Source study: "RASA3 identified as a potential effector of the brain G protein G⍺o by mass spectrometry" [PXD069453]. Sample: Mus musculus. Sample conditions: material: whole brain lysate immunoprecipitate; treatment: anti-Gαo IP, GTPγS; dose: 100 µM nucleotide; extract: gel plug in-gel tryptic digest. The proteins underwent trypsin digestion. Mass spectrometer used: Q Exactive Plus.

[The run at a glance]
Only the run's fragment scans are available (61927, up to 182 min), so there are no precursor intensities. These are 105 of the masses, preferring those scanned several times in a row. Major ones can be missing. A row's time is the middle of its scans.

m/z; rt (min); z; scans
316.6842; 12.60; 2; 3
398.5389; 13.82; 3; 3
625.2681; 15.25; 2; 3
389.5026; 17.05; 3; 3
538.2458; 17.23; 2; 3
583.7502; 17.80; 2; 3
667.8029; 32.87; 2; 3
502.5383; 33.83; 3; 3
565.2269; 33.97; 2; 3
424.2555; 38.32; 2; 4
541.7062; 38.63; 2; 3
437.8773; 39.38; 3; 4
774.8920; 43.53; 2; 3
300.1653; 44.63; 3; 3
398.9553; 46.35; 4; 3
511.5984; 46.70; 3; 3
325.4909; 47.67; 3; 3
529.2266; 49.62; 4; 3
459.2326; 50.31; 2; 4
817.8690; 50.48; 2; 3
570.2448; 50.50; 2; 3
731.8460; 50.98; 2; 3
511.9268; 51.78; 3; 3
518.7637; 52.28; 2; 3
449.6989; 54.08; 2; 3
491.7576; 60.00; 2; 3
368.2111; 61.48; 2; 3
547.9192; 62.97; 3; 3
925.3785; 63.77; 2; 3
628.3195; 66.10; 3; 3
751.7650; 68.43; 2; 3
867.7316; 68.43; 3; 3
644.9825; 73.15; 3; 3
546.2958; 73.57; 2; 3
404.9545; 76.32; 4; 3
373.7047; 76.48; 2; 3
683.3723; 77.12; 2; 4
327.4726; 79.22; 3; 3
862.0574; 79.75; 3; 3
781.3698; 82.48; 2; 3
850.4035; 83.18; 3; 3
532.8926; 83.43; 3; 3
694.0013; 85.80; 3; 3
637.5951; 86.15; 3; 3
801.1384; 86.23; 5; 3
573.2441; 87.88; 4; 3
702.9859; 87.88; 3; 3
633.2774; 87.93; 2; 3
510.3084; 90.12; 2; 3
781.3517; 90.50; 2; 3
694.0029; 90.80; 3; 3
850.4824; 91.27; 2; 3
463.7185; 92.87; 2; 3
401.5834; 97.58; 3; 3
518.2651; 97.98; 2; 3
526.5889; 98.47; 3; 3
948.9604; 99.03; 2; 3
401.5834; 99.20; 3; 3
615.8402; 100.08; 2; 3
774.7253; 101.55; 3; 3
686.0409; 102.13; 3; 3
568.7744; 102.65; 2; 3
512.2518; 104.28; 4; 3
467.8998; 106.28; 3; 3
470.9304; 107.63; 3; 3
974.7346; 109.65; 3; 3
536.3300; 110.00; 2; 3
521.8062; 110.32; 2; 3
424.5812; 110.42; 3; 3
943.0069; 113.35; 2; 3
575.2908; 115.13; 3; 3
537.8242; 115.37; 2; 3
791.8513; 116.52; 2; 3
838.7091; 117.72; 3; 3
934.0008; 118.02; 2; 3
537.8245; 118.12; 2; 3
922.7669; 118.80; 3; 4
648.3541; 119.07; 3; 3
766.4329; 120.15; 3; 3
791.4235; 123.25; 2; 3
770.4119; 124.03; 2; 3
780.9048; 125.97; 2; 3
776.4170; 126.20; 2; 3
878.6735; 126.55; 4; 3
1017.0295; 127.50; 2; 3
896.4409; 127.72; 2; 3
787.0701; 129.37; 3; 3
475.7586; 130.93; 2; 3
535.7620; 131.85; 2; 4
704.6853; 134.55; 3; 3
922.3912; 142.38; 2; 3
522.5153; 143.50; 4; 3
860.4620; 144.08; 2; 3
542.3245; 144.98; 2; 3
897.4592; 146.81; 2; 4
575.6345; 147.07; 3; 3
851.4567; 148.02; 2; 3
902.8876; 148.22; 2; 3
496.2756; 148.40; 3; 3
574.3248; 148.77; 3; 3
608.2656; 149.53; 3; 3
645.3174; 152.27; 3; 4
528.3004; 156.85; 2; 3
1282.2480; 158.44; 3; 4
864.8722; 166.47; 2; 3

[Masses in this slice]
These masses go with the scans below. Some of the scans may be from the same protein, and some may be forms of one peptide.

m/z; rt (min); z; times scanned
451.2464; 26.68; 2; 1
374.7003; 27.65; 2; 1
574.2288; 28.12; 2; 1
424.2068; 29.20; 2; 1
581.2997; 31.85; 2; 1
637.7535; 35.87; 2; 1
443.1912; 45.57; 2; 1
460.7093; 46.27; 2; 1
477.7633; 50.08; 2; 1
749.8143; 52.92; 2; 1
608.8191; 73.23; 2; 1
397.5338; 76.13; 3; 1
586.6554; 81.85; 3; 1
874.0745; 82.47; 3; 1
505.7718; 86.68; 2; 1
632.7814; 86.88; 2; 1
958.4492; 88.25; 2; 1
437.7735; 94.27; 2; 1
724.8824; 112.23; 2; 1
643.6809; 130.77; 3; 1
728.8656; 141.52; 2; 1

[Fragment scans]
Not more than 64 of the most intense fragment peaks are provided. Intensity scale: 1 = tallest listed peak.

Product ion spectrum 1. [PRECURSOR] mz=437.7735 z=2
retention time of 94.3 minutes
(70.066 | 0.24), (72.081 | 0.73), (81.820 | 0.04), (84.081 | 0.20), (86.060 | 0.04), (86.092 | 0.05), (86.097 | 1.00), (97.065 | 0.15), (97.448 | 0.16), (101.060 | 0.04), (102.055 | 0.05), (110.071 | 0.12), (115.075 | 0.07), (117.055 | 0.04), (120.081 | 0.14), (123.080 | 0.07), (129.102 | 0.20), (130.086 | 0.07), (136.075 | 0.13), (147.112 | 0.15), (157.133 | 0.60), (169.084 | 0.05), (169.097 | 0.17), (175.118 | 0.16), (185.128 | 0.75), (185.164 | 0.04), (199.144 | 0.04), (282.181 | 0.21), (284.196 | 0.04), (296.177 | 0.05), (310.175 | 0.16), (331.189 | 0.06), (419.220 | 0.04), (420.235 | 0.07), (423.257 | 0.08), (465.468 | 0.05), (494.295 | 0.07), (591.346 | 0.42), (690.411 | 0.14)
Top candidate: ALVPALYK, probability 0.99
Ion assignments: 70.066 [immonium P] | 72.081 [immonium V] | 84.081 [immonium K-NH3] | 86.097 [immonium L/I] | 129.102 [y1-H2O] | 130.086 [y1-NH3] | 136.075 [immonium Y] | 147.112 [y1] | 157.133 [a2] | 169.097 [internal PA] | 185.128 [b2] | 282.181 [internal PAL] | 284.196 [b3] | 296.177 [y5++] | 310.175 [y2] | 423.257 [y3] | 494.295 [y4] | 591.346 [y5] | 690.411 [y6]

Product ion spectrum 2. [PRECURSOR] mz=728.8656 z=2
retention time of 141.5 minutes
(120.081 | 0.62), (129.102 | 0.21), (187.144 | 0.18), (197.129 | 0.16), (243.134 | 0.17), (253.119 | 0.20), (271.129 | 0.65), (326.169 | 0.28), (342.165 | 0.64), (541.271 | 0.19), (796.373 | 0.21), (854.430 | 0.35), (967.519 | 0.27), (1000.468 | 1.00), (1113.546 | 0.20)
Top candidate: ETLLGFNMVNYR, probability 0.90
Ion assignments: 120.081 [immonium F] | 326.169 [b3-H2O] | 796.373 [y6] | 1000.468 [y8] | 1113.546 [y9]

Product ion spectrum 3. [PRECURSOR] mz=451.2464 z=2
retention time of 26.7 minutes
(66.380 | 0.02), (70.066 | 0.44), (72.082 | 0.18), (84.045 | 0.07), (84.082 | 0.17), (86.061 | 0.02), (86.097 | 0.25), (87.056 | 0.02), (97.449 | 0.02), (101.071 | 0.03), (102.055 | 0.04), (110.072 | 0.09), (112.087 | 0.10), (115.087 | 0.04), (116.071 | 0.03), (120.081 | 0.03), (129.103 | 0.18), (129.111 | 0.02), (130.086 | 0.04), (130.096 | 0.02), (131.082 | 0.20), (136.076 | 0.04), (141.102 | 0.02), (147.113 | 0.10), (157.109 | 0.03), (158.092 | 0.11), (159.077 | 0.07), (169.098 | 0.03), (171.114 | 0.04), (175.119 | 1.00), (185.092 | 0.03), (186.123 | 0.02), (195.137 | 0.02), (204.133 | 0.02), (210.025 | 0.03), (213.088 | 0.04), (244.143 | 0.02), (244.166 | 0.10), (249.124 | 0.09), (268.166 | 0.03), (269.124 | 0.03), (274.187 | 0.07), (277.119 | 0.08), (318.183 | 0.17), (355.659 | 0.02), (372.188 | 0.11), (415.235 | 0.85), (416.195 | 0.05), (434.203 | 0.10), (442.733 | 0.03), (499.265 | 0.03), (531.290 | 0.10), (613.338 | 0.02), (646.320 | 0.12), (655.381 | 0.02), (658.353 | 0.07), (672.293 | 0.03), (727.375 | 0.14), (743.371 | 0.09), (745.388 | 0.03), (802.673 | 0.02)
Top candidate: RSPGTEVR, probability 0.45; alternatively RSPASIDR, probability 0.20
The evidence is split between these peptides.
Ion assignments under the best match: 70.066 [immonium P] | 72.082 [immonium V] | 84.045 [immonium E-H2O] | 102.055 [immonium E] | 112.087 [immonium R-NH3] | 157.109 [y1-H2O] | 158.092 [y1-NH3] | 175.119 [y1] | 244.143 [b2] | 274.187 [y2] | 442.733 [prec-NH3++] | 499.265 [b5] | 658.353 [y6] | 727.375 [b7] | 745.388 [y7]

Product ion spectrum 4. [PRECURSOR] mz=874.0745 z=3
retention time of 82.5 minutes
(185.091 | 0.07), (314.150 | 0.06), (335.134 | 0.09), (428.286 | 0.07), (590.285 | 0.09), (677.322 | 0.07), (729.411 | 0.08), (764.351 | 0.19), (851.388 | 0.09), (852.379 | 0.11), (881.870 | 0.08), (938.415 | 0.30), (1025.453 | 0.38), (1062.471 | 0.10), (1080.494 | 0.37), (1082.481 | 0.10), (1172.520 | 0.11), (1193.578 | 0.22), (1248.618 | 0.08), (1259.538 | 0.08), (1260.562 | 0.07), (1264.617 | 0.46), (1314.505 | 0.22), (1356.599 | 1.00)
Top candidate: EELHPTASSQLAPSFSSSSSSSSGPR, probability 0.90
Ion assignments: 185.091 [internal PS] | 590.285 [y6] | 677.322 [y7] | 764.351 [y8] | 851.388 [y9] | 938.415 [y10] | 1025.453 [y11] | 1062.471 [b10-H2O] | 1080.494 [b10] | 1172.520 [y12] | 1193.578 [b11] | 1259.538 [y13] | 1264.617 [b12] | 1356.599 [y14]

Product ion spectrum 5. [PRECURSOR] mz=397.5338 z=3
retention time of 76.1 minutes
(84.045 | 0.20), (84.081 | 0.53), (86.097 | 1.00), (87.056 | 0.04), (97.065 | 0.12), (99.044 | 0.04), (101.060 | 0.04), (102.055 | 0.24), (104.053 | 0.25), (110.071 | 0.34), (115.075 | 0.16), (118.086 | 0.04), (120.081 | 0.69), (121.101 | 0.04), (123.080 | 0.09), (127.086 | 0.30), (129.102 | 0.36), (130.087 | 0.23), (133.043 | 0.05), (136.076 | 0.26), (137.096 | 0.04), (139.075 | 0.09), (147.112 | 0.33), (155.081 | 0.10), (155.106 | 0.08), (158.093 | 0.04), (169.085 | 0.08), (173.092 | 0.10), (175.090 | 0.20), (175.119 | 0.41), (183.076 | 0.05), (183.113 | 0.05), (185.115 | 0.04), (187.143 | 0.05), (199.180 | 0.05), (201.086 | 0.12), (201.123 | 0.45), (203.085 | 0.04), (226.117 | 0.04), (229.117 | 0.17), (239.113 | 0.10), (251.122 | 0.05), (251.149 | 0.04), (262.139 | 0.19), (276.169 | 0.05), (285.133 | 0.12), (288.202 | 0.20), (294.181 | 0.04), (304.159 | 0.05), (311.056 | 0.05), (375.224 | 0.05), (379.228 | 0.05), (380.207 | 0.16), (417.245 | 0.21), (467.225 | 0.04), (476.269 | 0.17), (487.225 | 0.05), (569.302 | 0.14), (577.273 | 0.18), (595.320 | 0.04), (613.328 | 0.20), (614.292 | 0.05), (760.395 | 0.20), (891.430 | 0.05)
Top candidate: VEAMFHTLDK, probability 0.99
Ion assignments: 84.045 [immonium E-H2O] | 84.081 [immonium K-NH3] | 86.097 [immonium L/I] | 102.055 [immonium E] | 104.053 [immonium M] | 110.071 [immonium H] | 120.081 [immonium F] | 129.102 [y1-H2O] | 130.087 [y1-NH3] | 147.112 [y1] | 173.092 [internal EA-CO] | 175.090 [internal AM-CO] | 183.076 [internal EA-H2O] | 201.086 [internal EA] | 201.123 [a2] | 203.085 [internal AM] | 229.117 [b2] | 239.113 [internal HT] | 262.139 [y2] | 285.133 [internal FH] | 375.224 [y3] | 467.225 [internal HTLD] | 476.269 [y4] | 595.320 [y5-H2O] | 613.328 [y5] | 760.395 [y6] | 891.430 [y7]

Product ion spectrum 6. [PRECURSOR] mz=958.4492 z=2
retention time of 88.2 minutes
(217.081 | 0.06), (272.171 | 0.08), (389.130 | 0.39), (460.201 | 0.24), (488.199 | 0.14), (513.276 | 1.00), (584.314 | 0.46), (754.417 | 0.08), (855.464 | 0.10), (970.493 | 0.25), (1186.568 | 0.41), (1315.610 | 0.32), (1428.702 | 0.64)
Top candidate: DTDGVLETDDTGIAPGSPR, probability 0.99
Ion assignments: 217.081 [b2] | 272.171 [y2] | 389.130 [b4] | 460.201 [a5] | 488.199 [b5] | 513.276 [y5] | 584.314 [y6] | 754.417 [y8] | 855.464 [y9] | 970.493 [y10] | 1186.568 [y12] | 1315.610 [y13] | 1428.702 [y14]

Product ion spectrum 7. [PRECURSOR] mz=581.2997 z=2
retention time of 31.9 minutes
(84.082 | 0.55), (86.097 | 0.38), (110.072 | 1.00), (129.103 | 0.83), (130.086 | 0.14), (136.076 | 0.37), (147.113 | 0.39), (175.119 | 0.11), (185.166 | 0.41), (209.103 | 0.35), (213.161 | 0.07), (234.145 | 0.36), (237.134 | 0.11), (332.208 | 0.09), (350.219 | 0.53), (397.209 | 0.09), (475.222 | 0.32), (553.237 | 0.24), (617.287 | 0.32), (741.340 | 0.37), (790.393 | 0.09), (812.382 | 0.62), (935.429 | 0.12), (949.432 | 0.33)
Top candidate: LVHASEQYSK, probability 0.99
Ion assignments: 84.082 [immonium K-NH3] | 86.097 [immonium L/I] | 110.072 [immonium H] | 129.103 [y1-H2O] | 130.086 [y1-NH3] | 136.076 [immonium Y] | 147.113 [y1] | 185.166 [a2] | 209.103 [internal HA] | 213.161 [b2] | 234.145 [y2] | 237.134 [internal VH] | 332.208 [b3-H2O] | 350.219 [b3] | 397.209 [y3] | 475.222 [y8++] | 741.340 [y6] | 812.382 [y7] | 949.432 [y8]

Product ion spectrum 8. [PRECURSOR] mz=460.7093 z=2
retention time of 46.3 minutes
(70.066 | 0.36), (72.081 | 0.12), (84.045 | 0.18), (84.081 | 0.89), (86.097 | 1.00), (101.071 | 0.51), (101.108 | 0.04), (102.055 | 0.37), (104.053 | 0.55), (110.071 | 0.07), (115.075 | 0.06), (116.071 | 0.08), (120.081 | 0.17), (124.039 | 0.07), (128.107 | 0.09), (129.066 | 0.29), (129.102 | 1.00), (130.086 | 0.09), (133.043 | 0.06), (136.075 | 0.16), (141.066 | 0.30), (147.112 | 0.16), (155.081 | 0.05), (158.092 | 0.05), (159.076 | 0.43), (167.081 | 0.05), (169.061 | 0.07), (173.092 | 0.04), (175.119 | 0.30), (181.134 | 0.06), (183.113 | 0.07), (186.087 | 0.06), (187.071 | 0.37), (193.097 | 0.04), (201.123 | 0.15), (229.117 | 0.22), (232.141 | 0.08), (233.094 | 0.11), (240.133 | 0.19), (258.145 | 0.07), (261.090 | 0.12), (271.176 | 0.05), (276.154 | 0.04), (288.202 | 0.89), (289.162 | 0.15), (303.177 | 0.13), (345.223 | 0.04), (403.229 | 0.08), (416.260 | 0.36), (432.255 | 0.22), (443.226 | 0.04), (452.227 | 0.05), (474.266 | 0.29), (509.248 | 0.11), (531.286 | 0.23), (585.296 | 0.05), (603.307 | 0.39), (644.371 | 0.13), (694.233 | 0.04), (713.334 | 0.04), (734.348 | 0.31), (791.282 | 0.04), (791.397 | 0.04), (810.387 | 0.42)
Top candidate: GEMEADIR, probability 0.99
Ion assignments: 84.045 [immonium E-H2O] | 86.097 [immonium L/I] | 102.055 [immonium E] | 104.053 [immonium M] | 158.092 [y1-NH3] | 159.076 [a2] | 169.061 [b2-H2O] | 175.119 [y1] | 187.071 [b2] | 271.176 [y2-NH3] | 288.202 [y2] | 403.229 [y3] | 474.266 [y4] | 585.296 [y5-H2O] | 603.307 [y5] | 734.348 [y6]

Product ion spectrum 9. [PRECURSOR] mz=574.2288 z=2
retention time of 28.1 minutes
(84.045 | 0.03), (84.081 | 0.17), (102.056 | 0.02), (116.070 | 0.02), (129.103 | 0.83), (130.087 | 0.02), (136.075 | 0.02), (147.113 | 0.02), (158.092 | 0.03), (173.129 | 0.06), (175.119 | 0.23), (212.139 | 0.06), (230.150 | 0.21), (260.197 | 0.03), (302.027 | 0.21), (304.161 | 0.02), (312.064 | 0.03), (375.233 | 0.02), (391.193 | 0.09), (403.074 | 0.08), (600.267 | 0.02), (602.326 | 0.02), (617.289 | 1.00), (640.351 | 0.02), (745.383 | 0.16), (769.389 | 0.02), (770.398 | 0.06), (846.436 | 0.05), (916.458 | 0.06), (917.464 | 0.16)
Top candidate: unknown

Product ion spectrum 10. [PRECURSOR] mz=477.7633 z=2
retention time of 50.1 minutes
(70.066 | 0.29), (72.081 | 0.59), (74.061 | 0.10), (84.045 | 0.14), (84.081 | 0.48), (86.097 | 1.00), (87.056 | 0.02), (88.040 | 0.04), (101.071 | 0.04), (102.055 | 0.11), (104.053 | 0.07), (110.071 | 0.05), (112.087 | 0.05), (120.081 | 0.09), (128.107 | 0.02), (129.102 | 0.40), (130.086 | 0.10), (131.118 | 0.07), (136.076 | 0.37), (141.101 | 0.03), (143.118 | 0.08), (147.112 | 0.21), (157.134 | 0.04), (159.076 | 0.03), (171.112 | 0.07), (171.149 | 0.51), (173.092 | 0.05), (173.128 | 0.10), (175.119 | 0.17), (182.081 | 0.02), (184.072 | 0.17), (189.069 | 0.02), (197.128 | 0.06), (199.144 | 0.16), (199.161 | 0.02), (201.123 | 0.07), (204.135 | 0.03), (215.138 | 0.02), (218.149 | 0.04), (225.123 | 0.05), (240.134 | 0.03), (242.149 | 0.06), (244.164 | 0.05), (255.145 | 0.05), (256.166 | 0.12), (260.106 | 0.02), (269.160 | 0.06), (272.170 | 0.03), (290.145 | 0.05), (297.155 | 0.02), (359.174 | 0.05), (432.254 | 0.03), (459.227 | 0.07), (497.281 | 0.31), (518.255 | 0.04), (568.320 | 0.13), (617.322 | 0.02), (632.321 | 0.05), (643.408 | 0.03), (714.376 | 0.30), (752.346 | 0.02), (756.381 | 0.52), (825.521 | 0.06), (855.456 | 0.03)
Top candidate: VVGMAPGAPR, probability 0.99
Ion assignments: 70.066 [immonium P] | 72.081 [immonium V] | 104.053 [immonium M] | 112.087 [immonium R-NH3] | 171.149 [a2] | 175.119 [y1] | 199.144 [b2] | 255.145 [y2-NH3] | 256.166 [b3] | 260.106 [internal GMA] | 272.170 [y2] | 297.155 [internal APGA] | 359.174 [internal VGMA] | 497.281 [y5] | 568.320 [y6] | 756.381 [y8] | 855.456 [y9]

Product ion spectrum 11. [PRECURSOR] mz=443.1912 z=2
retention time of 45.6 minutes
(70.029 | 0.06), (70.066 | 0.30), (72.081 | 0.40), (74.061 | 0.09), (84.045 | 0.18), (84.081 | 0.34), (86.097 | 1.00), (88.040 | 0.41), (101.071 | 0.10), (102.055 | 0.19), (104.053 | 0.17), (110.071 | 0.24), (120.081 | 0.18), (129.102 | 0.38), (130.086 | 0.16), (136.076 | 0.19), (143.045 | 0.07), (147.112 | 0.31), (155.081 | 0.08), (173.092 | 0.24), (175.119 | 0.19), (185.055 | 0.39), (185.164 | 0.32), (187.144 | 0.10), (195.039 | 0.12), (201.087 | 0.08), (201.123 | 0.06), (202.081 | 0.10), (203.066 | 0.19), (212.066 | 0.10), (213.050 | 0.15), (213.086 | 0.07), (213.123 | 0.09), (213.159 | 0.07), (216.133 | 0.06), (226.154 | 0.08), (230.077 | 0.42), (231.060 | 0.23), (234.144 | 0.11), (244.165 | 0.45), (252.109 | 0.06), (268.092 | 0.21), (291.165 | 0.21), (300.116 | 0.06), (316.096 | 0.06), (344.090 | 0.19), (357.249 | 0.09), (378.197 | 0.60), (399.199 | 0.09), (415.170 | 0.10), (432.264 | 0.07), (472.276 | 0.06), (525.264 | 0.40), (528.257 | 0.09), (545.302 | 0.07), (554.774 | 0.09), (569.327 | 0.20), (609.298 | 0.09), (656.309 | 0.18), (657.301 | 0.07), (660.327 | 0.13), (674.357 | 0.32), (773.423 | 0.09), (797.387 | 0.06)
Top candidate: DNMFSGSK, probability 0.99
Ion assignments: 84.081 [immonium K-NH3] | 88.040 [a1] | 104.053 [immonium M] | 120.081 [immonium F] | 129.102 [y1-H2O] | 130.086 [y1-NH3] | 147.112 [y1] | 202.081 [a2] | 212.066 [b2-H2O] | 213.050 [b2-NH3] | 216.133 [y2-H2O] | 230.077 [b2] | 234.144 [y2] | 291.165 [y3] | 344.090 [b3-NH3] | 378.197 [y4] | 525.264 [y5] | 656.309 [y6]

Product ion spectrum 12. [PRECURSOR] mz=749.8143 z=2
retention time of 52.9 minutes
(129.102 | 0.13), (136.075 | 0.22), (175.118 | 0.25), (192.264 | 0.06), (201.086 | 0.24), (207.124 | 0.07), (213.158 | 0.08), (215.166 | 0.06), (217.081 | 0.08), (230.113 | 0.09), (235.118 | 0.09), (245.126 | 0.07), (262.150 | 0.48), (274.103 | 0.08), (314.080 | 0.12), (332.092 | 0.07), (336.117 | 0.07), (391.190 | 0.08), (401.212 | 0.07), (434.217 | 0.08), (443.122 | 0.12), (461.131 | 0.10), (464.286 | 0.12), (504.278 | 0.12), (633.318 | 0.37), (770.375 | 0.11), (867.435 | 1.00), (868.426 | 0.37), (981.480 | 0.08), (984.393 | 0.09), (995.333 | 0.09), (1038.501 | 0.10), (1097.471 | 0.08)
Top candidate: C[Pyro-carbamidomethyl]TSEGNPHELESR, probability 0.70
Ion assignments: 175.118 [y1] | 207.124 [internal PH-CO] | 217.081 [internal SE] | 235.118 [internal PH] | 245.126 [y2-NH3] | 262.150 [y2] | 274.103 [internal SEG] | 314.080 [b3-H2O] | 332.092 [b3] | 391.190 [y3] | 434.217 [y7++] | 443.122 [b4-H2O] | 461.131 [b4] | 504.278 [y4] | 633.318 [y5] | 770.375 [y6] | 867.435 [y7] | 981.480 [y8] | 995.333 [b9] | 1038.501 [y9]

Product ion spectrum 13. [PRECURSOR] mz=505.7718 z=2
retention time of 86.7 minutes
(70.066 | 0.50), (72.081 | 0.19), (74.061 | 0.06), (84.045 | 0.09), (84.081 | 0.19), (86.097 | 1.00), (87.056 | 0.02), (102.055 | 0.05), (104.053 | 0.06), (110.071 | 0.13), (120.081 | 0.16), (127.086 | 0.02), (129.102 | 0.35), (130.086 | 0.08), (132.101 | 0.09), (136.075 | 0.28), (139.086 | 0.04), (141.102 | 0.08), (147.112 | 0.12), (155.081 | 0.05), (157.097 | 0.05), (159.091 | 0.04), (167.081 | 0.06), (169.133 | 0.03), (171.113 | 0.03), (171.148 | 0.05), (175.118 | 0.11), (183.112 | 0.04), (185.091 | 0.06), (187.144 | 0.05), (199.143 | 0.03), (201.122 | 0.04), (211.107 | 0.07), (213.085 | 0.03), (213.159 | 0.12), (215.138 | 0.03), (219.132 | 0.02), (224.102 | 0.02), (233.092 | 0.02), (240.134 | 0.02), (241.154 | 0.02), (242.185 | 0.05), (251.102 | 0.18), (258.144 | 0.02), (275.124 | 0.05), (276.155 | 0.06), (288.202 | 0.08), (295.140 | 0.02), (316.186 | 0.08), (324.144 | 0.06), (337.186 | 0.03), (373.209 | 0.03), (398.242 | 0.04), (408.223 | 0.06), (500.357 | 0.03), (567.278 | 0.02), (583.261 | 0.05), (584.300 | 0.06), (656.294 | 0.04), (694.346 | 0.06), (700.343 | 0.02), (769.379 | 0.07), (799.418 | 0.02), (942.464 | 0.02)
Top candidate: LGPSAPNGPSI picked at isotope +1, probability 0.90
Ion assignments: 70.066 [immonium P] | 86.097 [immonium L/I] | 87.056 [immonium N] | 132.101 [y1] | 171.113 [b2] | 201.122 [y2-H2O] | 219.132 [y2] | 316.186 [y3] | 337.186 [b4-H2O] | 373.209 [y4] | 408.223 [b5-H2O] | 567.278 [y6-NH3] | 584.300 [y6] | 694.346 [b8]

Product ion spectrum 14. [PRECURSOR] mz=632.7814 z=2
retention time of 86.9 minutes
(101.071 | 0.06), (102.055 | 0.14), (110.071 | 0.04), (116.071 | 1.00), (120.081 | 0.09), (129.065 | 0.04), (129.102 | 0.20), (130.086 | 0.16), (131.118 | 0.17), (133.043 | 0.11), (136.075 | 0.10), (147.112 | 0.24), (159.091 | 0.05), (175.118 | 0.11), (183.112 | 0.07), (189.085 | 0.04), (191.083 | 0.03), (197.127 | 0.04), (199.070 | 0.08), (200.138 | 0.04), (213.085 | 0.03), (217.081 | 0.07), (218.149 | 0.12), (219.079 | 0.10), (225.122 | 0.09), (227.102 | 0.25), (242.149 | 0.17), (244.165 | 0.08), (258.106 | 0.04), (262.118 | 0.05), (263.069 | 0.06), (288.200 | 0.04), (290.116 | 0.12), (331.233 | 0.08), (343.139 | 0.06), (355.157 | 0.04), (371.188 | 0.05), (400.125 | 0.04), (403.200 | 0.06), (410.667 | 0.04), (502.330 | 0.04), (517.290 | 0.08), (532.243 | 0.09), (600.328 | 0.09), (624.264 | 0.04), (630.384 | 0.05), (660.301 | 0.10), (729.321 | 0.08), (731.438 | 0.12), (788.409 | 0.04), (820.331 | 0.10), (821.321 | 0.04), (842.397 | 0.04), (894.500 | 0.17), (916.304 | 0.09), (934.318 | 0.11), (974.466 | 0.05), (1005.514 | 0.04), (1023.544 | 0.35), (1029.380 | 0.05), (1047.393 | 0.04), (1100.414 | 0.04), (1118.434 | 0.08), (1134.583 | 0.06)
Top candidate: M[Oxidation]AALEQC[Carbamidomethyl]LSEP, probability 0.99
Ion assignments: 101.071 [immonium Q] | 102.055 [immonium E] | 116.071 [y1] | 133.043 [immonium C(cam)] | 191.083 [a2] | 219.079 [b2] | 227.102 [y2-H2O] | 262.118 [a3] | 290.116 [b3] | 403.200 [b4] | 532.243 [b5] | 624.264 [prec-NH3++] | 660.301 [b6] | 820.331 [b7]

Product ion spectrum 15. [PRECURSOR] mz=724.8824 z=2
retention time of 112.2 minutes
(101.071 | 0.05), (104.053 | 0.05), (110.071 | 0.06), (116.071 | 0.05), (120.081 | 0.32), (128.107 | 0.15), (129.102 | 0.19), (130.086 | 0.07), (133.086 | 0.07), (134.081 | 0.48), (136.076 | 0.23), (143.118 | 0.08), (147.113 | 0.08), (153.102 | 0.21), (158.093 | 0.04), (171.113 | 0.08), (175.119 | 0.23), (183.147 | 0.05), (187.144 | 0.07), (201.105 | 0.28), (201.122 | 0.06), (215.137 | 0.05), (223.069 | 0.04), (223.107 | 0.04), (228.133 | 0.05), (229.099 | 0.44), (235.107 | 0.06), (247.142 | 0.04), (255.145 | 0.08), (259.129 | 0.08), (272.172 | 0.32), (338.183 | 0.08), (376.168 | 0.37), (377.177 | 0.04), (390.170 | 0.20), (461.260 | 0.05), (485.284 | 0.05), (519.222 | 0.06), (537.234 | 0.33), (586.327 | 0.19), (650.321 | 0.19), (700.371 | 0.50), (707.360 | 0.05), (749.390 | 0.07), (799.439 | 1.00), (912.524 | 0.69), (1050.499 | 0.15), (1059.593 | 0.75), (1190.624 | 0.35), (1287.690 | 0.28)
Top candidate: MNKAAAIVLSGDMK, probability 0.35
Ion assignments: 104.053 [immonium M] | 129.102 [y1-H2O] | 130.086 [y1-NH3] | 147.113 [y1] | 519.222 [y5-H2O] | 537.234 [y5] | 650.321 [y6] | 700.371 [b7] | 749.390 [y7] | 799.439 [b8] | 912.524 [b9]

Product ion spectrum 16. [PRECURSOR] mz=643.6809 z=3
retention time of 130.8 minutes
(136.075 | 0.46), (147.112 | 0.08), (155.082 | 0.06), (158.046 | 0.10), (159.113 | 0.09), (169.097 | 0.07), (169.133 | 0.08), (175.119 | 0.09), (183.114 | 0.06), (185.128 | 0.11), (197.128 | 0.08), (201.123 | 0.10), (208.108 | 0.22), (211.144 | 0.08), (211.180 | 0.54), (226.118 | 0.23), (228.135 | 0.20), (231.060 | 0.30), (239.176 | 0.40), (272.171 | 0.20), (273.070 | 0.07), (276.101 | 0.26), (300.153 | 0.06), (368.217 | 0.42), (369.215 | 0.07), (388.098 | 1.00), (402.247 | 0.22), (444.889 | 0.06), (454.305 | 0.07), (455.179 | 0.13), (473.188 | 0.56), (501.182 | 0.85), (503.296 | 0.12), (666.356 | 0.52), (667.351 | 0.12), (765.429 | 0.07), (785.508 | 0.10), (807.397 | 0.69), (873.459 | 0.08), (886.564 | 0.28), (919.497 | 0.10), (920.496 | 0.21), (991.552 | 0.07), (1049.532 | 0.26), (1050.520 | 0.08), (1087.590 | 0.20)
Top candidate: AGVLLVC[Carbamidomethyl]EPAGPVYTGGLR, probability 0.99
Ion assignments: 136.075 [immonium Y] | 175.119 [y1] | 226.118 [internal PAG] | 228.135 [b3] | 402.247 [y4] | 454.305 [b5] | 503.296 [y5] | 666.356 [y6] | 765.429 [y7] | 919.497 [y9] | 920.496 [y18-H2O++] | 1049.532 [b11-H2O] | 1087.590 [y11]

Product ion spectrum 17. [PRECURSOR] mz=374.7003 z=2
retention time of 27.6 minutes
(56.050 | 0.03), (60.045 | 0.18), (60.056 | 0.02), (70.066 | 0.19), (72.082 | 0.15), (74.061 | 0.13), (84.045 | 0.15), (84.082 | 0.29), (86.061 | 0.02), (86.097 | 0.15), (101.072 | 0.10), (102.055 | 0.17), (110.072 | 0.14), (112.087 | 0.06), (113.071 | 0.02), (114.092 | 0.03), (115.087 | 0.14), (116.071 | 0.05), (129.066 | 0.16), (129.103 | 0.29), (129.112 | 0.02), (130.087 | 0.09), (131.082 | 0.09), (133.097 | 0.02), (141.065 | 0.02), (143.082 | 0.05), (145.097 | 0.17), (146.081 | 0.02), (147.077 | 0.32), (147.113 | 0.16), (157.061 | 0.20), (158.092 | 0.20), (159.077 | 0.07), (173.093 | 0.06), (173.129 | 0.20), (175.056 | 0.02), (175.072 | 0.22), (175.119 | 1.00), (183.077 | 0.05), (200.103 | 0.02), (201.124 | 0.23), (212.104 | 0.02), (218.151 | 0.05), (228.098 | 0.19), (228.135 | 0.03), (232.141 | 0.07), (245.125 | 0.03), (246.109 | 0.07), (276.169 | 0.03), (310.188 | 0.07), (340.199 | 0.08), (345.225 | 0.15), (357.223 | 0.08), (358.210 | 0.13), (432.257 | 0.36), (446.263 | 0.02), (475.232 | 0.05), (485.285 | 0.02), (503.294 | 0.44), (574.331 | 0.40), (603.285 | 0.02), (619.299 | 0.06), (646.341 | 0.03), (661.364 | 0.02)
Top candidate: SSAASLGR, probability 0.99
Ion assignments: 60.045 [a1] | 86.097 [immonium L/I] | 112.087 [immonium R-NH3] | 115.087 [internal AA-CO] | 131.082 [internal SA-CO] | 141.065 [internal SA-H2O] | 143.082 [internal AA] | 147.077 [a2] | 157.061 [b2-H2O] | 158.092 [y1-NH3] | 159.077 [internal SA] | 173.129 [internal SL-CO] | 175.072 [b2] | 175.119 [y1] | 201.124 [internal SL] | 228.098 [b3-H2O] | 232.141 [y2] | 246.109 [b3] | 345.225 [y3] | 432.257 [y4] | 485.285 [y5-H2O] | 503.294 [y5] | 574.331 [y6] | 661.364 [y7]

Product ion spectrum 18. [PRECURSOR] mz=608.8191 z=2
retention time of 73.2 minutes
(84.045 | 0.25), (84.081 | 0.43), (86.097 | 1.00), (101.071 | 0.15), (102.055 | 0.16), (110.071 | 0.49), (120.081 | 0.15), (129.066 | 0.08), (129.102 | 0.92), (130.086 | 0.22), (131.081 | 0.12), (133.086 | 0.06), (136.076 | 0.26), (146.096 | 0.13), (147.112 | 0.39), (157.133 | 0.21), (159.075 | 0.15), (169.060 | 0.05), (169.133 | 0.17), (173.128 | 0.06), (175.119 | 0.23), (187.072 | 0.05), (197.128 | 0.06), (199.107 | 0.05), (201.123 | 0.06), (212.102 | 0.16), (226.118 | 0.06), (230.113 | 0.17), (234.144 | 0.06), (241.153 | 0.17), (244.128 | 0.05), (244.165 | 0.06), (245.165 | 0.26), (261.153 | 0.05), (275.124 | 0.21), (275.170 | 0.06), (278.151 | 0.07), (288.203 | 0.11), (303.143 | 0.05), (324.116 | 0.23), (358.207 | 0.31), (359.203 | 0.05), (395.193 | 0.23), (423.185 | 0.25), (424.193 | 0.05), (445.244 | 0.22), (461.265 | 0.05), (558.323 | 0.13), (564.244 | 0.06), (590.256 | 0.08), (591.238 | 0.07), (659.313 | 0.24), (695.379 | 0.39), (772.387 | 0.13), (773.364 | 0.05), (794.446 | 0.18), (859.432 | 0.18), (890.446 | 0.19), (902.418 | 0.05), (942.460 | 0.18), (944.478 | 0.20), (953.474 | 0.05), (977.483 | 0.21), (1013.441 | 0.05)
Top candidate: [Gln->pyro-Glu]-QDPVVHLSPNK, probability 0.99
Ion assignments: 84.045 [a1] | 84.081 [immonium K-NH3] | 86.097 [immonium L/I] | 101.071 [immonium Q] | 110.071 [immonium H] | 129.102 [y1-H2O] | 130.086 [y1-NH3] | 147.112 [y1] | 169.133 [internal PV-CO] | 173.128 [internal LS-CO] | 197.128 [internal PV] | 201.123 [internal LS] | 212.102 [internal PN] | 244.128 [y2-NH3] | 261.153 [y2] | 324.116 [b3] | 358.207 [y3] | 395.193 [a4] | 423.185 [b4] | 445.244 [y4] | 558.323 [y5] | 659.313 [b6] | 695.379 [y6] | 772.387 [b7] | 794.446 [y7] | 859.432 [b8]

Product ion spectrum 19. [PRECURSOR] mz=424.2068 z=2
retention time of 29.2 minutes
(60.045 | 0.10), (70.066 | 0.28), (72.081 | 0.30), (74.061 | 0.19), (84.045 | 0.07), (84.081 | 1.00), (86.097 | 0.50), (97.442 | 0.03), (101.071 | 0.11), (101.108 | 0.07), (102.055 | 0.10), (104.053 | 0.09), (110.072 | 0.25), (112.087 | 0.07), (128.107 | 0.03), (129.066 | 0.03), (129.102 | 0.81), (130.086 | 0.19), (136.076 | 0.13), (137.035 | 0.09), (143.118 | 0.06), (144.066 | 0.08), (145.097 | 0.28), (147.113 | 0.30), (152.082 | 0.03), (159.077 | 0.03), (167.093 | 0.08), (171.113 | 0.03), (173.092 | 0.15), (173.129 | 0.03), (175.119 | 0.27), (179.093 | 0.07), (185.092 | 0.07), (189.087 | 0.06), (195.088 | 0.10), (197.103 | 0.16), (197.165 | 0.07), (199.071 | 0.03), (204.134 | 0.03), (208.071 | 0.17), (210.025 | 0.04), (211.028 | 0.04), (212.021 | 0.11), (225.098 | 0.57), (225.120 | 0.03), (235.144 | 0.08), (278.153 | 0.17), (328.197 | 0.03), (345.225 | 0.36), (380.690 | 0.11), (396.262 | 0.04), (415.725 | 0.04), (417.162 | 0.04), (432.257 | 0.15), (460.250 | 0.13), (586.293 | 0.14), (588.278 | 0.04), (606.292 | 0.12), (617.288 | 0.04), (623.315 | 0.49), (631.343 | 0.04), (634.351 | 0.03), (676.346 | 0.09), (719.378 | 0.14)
Top candidate: SHYDGIR, probability 0.99
Ion assignments: 60.045 [a1] | 86.097 [immonium L/I] | 110.072 [immonium H] | 112.087 [immonium R-NH3] | 136.076 [immonium Y] | 175.119 [y1] | 197.103 [a2] | 225.098 [b2] | 328.197 [y3-NH3] | 345.225 [y3] | 380.690 [y6++] | 460.250 [y4] | 606.292 [y5-NH3] | 623.315 [y5]

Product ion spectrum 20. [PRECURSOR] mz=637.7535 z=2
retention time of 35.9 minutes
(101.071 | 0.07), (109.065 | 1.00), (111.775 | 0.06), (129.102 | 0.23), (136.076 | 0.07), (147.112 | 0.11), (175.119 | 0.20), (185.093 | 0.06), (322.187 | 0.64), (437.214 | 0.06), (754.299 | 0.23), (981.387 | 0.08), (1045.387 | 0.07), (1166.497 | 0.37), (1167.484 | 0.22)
Top candidate: QTGSM[Oxidation]DSDDFR, probability 0.99
Ion assignments: 101.071 [a1] | 175.119 [y1] | 322.187 [y2] | 437.214 [y3] | 754.299 [y6] | 981.387 [y9-CH4SO] | 1045.387 [y9]

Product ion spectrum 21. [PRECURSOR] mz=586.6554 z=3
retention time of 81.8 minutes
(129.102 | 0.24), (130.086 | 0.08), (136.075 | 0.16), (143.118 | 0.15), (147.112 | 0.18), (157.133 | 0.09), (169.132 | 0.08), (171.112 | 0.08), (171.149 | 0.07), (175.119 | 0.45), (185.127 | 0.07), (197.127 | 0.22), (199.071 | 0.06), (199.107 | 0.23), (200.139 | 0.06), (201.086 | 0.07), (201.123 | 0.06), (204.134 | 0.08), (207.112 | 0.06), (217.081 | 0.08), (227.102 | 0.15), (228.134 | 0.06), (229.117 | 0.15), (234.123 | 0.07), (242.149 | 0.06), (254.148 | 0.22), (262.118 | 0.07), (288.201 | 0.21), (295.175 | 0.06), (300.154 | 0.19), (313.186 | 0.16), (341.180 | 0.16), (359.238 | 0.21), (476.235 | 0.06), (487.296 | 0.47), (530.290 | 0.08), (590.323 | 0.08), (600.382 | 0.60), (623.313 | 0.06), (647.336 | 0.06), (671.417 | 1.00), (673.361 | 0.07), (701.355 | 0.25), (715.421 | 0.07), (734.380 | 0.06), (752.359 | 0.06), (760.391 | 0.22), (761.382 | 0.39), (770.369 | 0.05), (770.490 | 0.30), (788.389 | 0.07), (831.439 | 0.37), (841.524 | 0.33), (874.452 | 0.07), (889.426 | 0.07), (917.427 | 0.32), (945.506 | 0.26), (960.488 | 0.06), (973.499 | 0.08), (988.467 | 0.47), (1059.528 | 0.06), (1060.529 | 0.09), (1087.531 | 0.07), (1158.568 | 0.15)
Top candidate: LRTDSQSEAVAIQAIR, probability 0.99
Ion assignments: 143.118 [internal AV-CO] | 157.133 [internal AI-CO] | 171.112 [internal AV] | 175.119 [y1] | 185.127 [internal AI] | 199.071 [internal TD-H2O] | 201.086 [internal EA] | 217.081 [internal TD] | 242.149 [internal IQ] | 288.201 [y2] | 300.154 [internal EAV] | 313.186 [internal AIQ] | 359.238 [y3] | 487.296 [y4] | 600.382 [y5] | 671.417 [y6] | 673.361 [a6] | 701.355 [b6] | 760.391 [a7] | 770.369 [b7-H2O] | 770.490 [y7] | 788.389 [b7] | 841.524 [y8] | 917.427 [b8] | 988.467 [b9] | 1087.531 [b10] | 1158.568 [b11]

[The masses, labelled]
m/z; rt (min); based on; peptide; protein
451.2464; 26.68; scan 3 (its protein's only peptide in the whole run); RSPGTEVR (only a guess); Kctd3, if the peptide is right (rests on one peptide)
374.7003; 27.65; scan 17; SSAASLGR; Agap2
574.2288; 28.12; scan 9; unlabelled; -
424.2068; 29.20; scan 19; SHYDGIR; Strn4
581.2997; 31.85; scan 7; LVHASEQYSK; Ctnnd2
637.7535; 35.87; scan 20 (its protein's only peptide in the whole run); QTGSM[Oxidation]DSDDFR; Actn4 (rests on one peptide)
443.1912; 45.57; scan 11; DNMFSGSK; Gpi
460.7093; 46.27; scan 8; GEMEADIR; Mpp2
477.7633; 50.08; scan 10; VVGMAPGAPR; Tsc22d4
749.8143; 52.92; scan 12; C[Pyro-carbamidomethyl]TSEGNPHELESR (uncertain); Strn4, if the peptide is right
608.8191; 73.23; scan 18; [Gln->pyro-Glu]-QDPVVHLSPNK; Sipa1l1
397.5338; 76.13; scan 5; VEAMFHTLDK; Grm1
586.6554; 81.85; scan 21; LRTDSQSEAVAIQAIR; Agap2
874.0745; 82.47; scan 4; EELHPTASSQLAPSFSSSSSSSSGPR; Sipa1l1
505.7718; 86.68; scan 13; LGPSAPNGPSI picked at isotope +1; Tsc22d4
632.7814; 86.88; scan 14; M[Oxidation]AALEQC[Carbamidomethyl]LSEP; Ncdn
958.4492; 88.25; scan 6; DTDGVLETDDTGIAPGSPR; Ptprz1
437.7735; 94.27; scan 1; ALVPALYK; Hycc2
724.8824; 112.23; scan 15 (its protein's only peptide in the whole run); MNKAAAIVLSGDMK (only a guess); Pde4b, if the peptide is right (rests on one peptide)
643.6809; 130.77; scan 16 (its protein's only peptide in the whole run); AGVLLVC[Carbamidomethyl]EPAGPVYTGGLR; Lipt2 (rests on one peptide)
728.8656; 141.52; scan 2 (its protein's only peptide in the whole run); ETLLGFNMVNYR; Ptpn4 (rests on one peptide)

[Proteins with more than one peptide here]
- Scans 4 and 18: 2 peptides of Signal-induced proliferation-associated 1-like protein 1 (Sipa1l1, Q8C0T5). These scans cover residues 1242-1252 and 1425-1450 of its 1782 residues.
- Scans 10 and 13: 2 peptides of Tsc22 domain family, member 4 (Tsc22d4, D3YZZ4). These scans cover residues 19-28 and 158-168 of its 168 residues.
- Scans 17 and 21: 2 peptides of Arf-GAP with GTPase, ANK repeat and PH domain-containing protein 2 (Agap2, Q3UHD9). These scans cover residues 917-932 and 1171-1178 of its 1186 residues.